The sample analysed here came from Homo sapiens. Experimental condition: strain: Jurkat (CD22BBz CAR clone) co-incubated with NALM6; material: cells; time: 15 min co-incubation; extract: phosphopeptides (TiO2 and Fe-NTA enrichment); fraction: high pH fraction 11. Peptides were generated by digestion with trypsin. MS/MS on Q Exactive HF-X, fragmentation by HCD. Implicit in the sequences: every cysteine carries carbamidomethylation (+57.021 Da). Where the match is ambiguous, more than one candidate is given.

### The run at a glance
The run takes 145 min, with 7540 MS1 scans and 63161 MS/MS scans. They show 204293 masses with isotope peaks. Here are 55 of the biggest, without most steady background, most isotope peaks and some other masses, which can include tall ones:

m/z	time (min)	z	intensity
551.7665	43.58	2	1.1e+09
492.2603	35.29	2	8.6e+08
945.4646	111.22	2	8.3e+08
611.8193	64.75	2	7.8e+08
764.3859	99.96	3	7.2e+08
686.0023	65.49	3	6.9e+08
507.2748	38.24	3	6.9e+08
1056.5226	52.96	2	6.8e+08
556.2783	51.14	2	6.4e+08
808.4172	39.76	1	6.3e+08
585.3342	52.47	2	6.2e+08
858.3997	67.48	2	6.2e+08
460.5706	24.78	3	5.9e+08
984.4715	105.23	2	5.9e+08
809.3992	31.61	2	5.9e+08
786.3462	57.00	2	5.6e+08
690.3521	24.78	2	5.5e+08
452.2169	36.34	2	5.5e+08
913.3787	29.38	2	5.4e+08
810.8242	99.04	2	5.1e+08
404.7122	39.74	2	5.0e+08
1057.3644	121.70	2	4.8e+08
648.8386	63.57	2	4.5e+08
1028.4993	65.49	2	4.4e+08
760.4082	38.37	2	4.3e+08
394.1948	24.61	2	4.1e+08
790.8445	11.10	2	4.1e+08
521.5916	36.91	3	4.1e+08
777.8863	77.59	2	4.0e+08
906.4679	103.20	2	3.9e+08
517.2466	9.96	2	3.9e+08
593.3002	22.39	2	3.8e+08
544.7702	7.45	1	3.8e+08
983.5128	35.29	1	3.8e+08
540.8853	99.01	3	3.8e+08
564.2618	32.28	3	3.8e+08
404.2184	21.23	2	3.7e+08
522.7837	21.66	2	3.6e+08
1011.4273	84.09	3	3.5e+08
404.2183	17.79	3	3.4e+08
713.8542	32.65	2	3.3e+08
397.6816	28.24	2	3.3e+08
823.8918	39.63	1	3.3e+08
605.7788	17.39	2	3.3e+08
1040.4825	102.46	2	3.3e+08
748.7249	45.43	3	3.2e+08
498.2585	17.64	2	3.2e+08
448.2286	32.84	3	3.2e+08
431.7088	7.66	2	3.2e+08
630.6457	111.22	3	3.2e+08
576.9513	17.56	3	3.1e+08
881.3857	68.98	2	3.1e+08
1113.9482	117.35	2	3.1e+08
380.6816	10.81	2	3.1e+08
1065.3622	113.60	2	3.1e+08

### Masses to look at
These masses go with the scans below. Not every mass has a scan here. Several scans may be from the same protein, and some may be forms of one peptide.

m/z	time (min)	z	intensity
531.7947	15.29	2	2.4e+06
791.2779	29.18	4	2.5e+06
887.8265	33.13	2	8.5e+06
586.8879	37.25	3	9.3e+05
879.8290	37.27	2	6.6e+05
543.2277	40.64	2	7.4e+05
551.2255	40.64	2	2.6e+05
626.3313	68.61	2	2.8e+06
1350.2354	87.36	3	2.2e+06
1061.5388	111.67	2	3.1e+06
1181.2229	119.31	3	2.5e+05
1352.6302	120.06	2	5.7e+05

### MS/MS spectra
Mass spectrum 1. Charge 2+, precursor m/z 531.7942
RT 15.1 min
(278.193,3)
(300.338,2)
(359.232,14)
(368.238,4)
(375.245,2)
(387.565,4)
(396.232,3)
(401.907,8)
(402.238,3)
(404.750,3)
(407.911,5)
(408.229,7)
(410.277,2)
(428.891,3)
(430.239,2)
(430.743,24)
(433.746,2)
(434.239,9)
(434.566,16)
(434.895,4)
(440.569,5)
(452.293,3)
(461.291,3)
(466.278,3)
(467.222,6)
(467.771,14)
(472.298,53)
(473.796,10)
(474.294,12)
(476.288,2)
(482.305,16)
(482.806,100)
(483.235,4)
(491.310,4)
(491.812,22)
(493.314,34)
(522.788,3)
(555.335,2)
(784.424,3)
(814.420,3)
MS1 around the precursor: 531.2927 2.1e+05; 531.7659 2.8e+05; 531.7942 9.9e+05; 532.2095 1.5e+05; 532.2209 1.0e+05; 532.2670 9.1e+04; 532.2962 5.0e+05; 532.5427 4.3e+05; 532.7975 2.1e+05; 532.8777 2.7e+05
Shortlist: {"K[+4.0251]DR[+6.0201]T[+79.9663]PPPR[+6.0201]": "99%"}
Protein: Putative ribosomal protein eS26-like (RPS26P11, Q5JNZ5) (or a close relative)
Annotation: {"y2": 278.19, "y6-H3PO4++": 359.23, "y3": 375.25, "b3": 410.28, "y4": 472.30, "precursor-H3PO4++": 482.81, "b4-H3PO4": 493.31, "precursor-H2O++": 522.79, "y5-H3PO4": 555.34}

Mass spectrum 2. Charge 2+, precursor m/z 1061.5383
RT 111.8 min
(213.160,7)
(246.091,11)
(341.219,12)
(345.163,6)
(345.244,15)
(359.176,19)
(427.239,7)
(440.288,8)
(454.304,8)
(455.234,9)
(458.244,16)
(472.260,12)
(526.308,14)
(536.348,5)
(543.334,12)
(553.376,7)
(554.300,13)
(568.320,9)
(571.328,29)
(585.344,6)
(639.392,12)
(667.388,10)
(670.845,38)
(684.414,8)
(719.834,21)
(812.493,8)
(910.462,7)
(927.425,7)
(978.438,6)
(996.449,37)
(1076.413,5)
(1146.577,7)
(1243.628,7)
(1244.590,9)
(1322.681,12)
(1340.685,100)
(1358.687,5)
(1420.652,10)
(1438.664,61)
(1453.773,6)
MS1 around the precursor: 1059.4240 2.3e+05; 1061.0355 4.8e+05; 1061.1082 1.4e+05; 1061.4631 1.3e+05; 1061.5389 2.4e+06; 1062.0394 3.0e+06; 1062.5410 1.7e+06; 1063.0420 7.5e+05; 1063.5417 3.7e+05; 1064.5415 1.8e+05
Shortlist: {"LVMNLLPPCSSPSTIS[+79.9663]PPK[+4.0251]": "80%", "LVMNLLPPCSSPST[+79.9663]ISPPK[+4.0251]": "5%", "LVMNLLPPCSSPS[+79.9663]TISPPK[+4.0251]": "5%"}
Protein: Serine/threonine-protein kinase N3 (PKN3, Q6P5Z2)
Annotation for the leading candidate: {"b2": 213.16, "int. MN": 246.09, "int. NLL": 341.22, "int. VMN": 345.16, "y3": 345.24, "int. MNL": 359.18, "b4": 458.24, "int. MNLL": 472.26, "a5": 543.33, "b5-NH3": 554.30, "b5": 571.33, "b6-NH3": 667.39, "y13-H3PO4++": 670.85, "b6": 684.41, "y13++": 719.83, "y8": 910.46, "y11-H3PO4": 1146.58, "y12-H3PO4": 1243.63, "y13-H3PO4": 1340.69, "y13-H2O": 1420.65, "y13": 1438.66, "y14-H3PO4": 1453.77}

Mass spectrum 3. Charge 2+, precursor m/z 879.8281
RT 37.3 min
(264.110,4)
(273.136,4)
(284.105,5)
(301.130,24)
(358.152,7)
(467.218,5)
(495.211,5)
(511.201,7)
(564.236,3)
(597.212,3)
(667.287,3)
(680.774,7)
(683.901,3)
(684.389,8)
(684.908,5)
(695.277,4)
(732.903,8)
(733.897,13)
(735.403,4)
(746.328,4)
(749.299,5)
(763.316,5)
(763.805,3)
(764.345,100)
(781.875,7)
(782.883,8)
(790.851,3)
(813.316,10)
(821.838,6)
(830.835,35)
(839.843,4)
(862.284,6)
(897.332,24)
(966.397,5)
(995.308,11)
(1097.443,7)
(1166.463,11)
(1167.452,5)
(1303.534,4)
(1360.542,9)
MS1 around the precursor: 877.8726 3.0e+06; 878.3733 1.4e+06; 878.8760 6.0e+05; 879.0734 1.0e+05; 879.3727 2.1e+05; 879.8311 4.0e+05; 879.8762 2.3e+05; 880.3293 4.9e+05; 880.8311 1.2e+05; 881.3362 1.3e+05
Shortlist: {"YHGHS[+79.9663]MSDPGVSY[+79.9663]R[+6.0201]": "95%"}
Protein: Pyruvate dehydrogenase E1 component subunit alpha, somatic form, mitochondrial (PDHA1, P08559) (or a close relative)
Annotation: {"a2": 273.14, "b2": 301.13, "b3": 358.15, "a4": 467.22, "b4": 495.21, "y3": 511.20, "b5-H3PO4": 564.24, "y5": 667.29, "y12-H3PO4++": 680.77, "b6-H3PO4": 695.28, "y6-H2O": 746.33, "y6": 764.35, "precursor-H3PO4++": 830.84, "b8-H3PO4": 897.33, "y8": 966.40, "b8": 995.31, "y9": 1097.44, "y10-H3PO4": 1166.46, "y11-H3PO4": 1303.53, "y12-H3PO4": 1360.54}

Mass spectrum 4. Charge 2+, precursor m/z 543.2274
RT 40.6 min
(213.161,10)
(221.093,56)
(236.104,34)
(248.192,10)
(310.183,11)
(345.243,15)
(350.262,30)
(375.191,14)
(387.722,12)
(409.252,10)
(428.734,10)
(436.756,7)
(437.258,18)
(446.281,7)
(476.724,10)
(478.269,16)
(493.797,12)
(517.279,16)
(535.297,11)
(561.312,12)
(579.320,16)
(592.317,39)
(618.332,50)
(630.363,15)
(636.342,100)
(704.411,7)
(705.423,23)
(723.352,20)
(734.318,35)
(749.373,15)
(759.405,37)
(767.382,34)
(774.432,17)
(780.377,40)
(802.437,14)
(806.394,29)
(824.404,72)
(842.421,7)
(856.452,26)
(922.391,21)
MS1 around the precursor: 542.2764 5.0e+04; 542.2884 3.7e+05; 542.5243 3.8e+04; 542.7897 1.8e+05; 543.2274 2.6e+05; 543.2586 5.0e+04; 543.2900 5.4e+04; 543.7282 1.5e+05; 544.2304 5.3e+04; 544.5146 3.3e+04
Shortlist: {"YGMGTS[+79.9663]VER[+6.0201]": "90%", "YGMGT[+79.9663]SVER[+6.0201]": "10%"}
Protein: Pyruvate dehydrogenase E1 component subunit alpha, somatic form, mitochondrial (PDHA1, P08559)
Annotation for the leading candidate: {"b2": 221.09, "y2": 310.18, "y3": 409.25, "y4-H3PO4": 478.27, "y5-H3PO4": 579.32, "y6-H3PO4": 636.34, "y6": 734.32, "y7-H3PO4": 767.38, "y8-H3PO4": 824.40, "y8": 922.39}

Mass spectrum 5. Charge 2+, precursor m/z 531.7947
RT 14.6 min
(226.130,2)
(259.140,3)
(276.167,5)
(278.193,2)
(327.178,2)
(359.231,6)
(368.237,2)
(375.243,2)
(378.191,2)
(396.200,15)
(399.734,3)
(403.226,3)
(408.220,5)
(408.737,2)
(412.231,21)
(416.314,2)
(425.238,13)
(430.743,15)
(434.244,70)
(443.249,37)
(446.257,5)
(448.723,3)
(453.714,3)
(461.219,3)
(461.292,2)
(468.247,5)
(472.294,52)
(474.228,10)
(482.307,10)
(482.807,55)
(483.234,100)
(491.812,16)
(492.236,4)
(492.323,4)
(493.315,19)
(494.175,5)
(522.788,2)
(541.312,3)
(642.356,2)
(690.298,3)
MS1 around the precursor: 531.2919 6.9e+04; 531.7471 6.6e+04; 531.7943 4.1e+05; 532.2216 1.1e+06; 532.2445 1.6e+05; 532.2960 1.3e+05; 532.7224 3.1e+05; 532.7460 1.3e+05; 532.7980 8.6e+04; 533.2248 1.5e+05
Same precursor as scan 1 and at about the same time. The peaks in common include scan 1's y2, y3 and y4.
Shortlist: {"K[+4.0251]DR[+6.0201]T[+79.9663]PPPR[+6.0201]": "99%"}
Protein: Putative ribosomal protein eS26-like (RPS26P11, Q5JNZ5) (or a close relative)
Annotation: {"y2": 278.19, "y6-H3PO4++": 359.23, "y3": 375.24, "y6++": 408.22, "y4": 472.29, "precursor-H3PO4++": 482.81, "b4-H3PO4": 493.32, "precursor-H2O++": 522.79}

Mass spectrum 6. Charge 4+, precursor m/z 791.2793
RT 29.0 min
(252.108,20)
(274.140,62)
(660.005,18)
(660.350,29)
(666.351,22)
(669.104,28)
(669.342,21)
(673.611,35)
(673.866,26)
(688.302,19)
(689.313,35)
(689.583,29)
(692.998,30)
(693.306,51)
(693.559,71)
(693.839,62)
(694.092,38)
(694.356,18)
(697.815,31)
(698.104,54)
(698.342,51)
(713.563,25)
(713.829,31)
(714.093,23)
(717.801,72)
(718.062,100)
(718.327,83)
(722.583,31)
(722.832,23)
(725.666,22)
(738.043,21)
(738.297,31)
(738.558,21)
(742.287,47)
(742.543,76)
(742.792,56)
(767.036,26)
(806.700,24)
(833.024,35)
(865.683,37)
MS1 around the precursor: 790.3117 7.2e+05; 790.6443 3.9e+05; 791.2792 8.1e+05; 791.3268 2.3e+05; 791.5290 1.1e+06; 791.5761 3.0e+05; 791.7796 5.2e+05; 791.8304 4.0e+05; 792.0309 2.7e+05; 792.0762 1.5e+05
Shortlist: no peptide assigned

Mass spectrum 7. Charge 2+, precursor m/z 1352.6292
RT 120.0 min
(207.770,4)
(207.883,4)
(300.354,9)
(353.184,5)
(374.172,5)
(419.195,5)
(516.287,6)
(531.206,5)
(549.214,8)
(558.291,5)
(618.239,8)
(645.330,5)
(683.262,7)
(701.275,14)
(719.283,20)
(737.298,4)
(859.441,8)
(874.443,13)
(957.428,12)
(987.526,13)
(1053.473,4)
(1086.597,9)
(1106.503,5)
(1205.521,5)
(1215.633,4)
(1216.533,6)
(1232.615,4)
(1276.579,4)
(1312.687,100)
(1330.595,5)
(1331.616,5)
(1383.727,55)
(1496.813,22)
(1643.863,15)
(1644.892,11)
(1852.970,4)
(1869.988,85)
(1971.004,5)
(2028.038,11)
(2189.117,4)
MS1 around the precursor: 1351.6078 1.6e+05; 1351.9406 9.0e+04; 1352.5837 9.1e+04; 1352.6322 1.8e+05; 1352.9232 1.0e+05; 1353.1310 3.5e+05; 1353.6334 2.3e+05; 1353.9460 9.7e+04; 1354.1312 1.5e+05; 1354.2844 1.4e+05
Shortlist: {"TS[+79.9663]TFCGTPEFLAPEVLTQEAYTR[+6.0201]": "40%", "T[+79.9663]STFCGTPEFLAPEVLTQEAYTR[+6.0201]": "30%", "TST[+79.9663]FCGTPEFLAPEVLTQEAYTR[+6.0201]": "25%"}
Protein: Serine/threonine-protein kinase N3 (PKN3, Q6P5Z2)
Annotation for the leading candidate: {"int. PEF": 374.17, "b4-H3PO4": 419.20, "y4": 516.29, "int. PEFLA": 558.29, "y5": 645.33, "b7-H3PO4": 737.30, "y7": 874.44, "y8": 987.53, "y9": 1086.60, "y10": 1215.63, "y11": 1312.69, "y12": 1383.73, "y13": 1496.81, "y14": 1643.86, "y16-NH3": 1852.97, "y16": 1869.99, "y17": 1971.00, "y18": 2028.04}

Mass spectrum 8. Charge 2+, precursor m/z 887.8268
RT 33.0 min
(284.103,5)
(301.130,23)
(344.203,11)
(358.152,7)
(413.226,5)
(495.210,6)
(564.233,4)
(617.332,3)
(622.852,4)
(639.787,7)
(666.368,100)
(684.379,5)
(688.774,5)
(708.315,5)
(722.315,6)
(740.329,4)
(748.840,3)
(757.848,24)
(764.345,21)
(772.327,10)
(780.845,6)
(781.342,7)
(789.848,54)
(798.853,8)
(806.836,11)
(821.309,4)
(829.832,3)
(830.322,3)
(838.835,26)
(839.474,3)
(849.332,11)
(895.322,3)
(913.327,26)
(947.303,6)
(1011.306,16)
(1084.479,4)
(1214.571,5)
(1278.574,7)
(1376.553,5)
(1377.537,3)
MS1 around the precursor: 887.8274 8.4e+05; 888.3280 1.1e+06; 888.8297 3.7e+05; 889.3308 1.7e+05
Compared with scan 3, this peptide measures about 16.00 Da heavier. Shared peaks include scan 3's b2, b3, b4 and y6. Shifted by that mass: that scan's b8 to 1011.31.
Shortlist: {"YHGHS[+79.9663]M[+15.9949]SDPGVS[+79.9663]YR[+6.0201]": "65%", "YHGHSM[+15.9949]S[+79.9663]DPGVS[+79.9663]YR[+6.0201]": "30%"}
Protein: Pyruvate dehydrogenase E1 component subunit alpha, somatic form, mitochondrial (PDHA1, P08559) (or a close relative)
Annotation for the leading candidate: {"b2": 301.13, "y2": 344.20, "b3": 358.15, "y3-H3PO4": 413.23, "b4": 495.21, "b5-H3PO4": 564.23, "y6-H3PO4": 666.37, "y12-H3PO4++": 688.77, "y6": 764.35, "precursor-H3PO4++": 838.84, "b8-H3PO4": 913.33, "b8-CH4SO": 947.30, "b8": 1011.31, "y12-H3PO4": 1376.55}

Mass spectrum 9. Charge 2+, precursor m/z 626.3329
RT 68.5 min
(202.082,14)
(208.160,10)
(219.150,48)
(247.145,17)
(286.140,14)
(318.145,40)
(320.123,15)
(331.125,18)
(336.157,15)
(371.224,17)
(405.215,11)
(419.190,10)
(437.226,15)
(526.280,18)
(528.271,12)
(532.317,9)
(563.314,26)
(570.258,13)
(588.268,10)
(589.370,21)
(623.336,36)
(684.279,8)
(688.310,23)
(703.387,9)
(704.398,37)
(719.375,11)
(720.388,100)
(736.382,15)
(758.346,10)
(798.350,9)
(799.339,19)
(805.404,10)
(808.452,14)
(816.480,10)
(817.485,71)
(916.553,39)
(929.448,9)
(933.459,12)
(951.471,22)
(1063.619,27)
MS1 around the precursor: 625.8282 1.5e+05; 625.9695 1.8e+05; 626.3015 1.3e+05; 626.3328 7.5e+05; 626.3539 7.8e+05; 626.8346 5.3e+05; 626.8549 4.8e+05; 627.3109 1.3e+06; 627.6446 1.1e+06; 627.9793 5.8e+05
Shortlist: {"VFDGIPPPYDK[+4.0251]": "99%"}
Protein: Large ribosomal subunit protein uL13 (RPL13A, P40429) (or a close relative)
Annotation: {"a2": 219.15, "b2": 247.15, "int. DGI": 286.14, "int. FDG": 320.12, "b4": 419.19, "y4": 526.28, "int. PPPYD": 570.26, "y5": 623.34, "y6": 720.39}

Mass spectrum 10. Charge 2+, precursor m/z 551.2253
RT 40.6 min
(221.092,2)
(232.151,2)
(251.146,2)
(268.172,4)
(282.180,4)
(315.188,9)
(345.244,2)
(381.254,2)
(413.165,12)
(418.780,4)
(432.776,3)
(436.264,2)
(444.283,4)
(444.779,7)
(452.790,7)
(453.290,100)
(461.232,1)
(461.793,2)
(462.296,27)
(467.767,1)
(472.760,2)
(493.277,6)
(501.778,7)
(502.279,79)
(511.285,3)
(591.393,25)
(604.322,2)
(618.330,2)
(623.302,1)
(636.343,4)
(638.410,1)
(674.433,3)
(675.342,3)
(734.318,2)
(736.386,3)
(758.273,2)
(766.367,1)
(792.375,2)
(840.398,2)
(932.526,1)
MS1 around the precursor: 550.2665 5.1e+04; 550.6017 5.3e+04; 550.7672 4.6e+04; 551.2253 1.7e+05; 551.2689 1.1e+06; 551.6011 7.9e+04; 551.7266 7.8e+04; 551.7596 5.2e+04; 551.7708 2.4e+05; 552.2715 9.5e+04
Shortlist: {"YGM[+15.9949]GTS[+79.9663]VER[+6.0201]": "40%", "YGM[+15.9949]GT[+79.9663]SVER[+6.0201]": "30%", "something unlisted": "30%"}
Protein: Pyruvate dehydrogenase E1 component subunit alpha, somatic form, mitochondrial (PDHA1, P08559), if the peptide is right
Annotation for the leading candidate: {"b2": 221.09, "y6-H3PO4": 636.34, "y6": 734.32, "y8-H3PO4": 840.40}

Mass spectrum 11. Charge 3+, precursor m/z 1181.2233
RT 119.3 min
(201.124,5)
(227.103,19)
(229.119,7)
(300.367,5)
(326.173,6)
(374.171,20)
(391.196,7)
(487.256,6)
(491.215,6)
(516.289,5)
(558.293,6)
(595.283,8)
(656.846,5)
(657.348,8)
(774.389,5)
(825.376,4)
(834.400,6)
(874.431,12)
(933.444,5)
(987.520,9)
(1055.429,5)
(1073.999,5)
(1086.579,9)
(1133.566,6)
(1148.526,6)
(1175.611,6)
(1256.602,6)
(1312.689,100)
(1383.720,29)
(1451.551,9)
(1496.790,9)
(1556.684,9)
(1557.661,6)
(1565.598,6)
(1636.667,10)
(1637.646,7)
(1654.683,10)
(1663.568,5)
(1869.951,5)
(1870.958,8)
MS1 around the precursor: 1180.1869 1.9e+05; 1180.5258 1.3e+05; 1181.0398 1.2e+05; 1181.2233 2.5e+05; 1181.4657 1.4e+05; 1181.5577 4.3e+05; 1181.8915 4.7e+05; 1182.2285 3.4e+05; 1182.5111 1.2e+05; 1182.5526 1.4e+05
Shortlist: {"EGIGFGDR[+6.0201]TSTFCGT[+79.9663]PEFLAPEVLTQEAYTR[+6.0201]": "35%", "EGIGFGDR[+6.0201]TS[+79.9663]TFCGTPEFLAPEVLTQEAYTR[+6.0201]": "30%", "EGIGFGDR[+6.0201]TST[+79.9663]FCGTPEFLAPEVLTQEAYTR[+6.0201]": "15%", "EGIGFGDR[+6.0201]T[+79.9663]STFCGTPEFLAPEVLTQEAYTR[+6.0201]": "10%"}
Protein: Serine/threonine-protein kinase N3 (PKN3, Q6P5Z2)
Annotation for the leading candidate: {"int. EV-CO": 201.12, "int. PE": 227.10, "int. EV": 229.12, "int. PEV": 326.17, "int. PEF": 374.17, "int. PEFL": 487.26, "y4": 516.29, "int. PEFLA": 558.29, "y11++": 656.85, "y11++ isotope": 657.35, "y7": 874.43, "y8": 987.52, "y9": 1086.58, "b12-H2O": 1256.60, "y11": 1312.69, "y12": 1383.72, "y13": 1496.79, "b15-H2O": 1654.68, "y16": 1869.95, "y16 isotope": 1870.96}

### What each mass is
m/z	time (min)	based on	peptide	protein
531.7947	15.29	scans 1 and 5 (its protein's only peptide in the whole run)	K[+4.0251]DR[+6.0201]T[+79.9663]PPPR[+6.0201]	RPS26P11 (or a close relative) (rests on one peptide)
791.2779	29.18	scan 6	unknown	-
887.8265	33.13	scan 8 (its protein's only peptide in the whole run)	YHGHS[+79.9663]M[+15.9949]SDPGVS[+79.9663]YR[+6.0201] (site uncertain)	PDHA1 (or a close relative) (rests on one peptide)
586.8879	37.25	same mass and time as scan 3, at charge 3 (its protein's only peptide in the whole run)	YHGHS[+79.9663]MSDPGVSY[+79.9663]R[+6.0201]	PDHA1 (or a close relative) (rests on one peptide)
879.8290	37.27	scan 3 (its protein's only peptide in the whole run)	YHGHS[+79.9663]MSDPGVSY[+79.9663]R[+6.0201]	PDHA1 (or a close relative) (rests on one peptide)
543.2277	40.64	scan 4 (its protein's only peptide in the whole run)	YGMGTS[+79.9663]VER[+6.0201] (site uncertain)	PDHA1 (rests on one peptide)
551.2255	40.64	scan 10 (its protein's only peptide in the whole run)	YGM[+15.9949]GTS[+79.9663]VER[+6.0201] (only a guess)	PDHA1, if the peptide is right (rests on one peptide)
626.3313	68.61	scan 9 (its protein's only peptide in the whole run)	VFDGIPPPYDK[+4.0251]	RPL13A (or a close relative) (rests on one peptide)
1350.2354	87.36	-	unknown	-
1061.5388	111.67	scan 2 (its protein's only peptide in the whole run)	LVMNLLPPCSSPSTIS[+79.9663]PPK[+4.0251] (site uncertain)	PKN3 (rests on one peptide)
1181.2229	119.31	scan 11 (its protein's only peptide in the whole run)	EGIGFGDR[+6.0201]TSTFCGT[+79.9663]PEFLAPEVLTQEAYTR[+6.0201] (site uncertain)	PKN3 (rests on one peptide)
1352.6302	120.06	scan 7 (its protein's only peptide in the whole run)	TS[+79.9663]TFCGTPEFLAPEVLTQEAYTR[+6.0201] (site uncertain)	PKN3 (rests on one peptide)

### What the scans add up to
- Scans 2, 7 and 11: 3 peptides of Serine/threonine-protein kinase N3 (PKN3, Q6P5Z2). These scans cover residues 457-475 and 708-738 of its 889 residues.
- Scans 3, 4 and 8: 2 peptides of Pyruvate dehydrogenase E1 component subunit alpha, somatic form, mitochondrial (PDHA1, P08559). These scans cover residues 227-235 and 289-302 of its 390 residues. 1 of the peptides could also come from a close relative. Scan 10 may belong here too.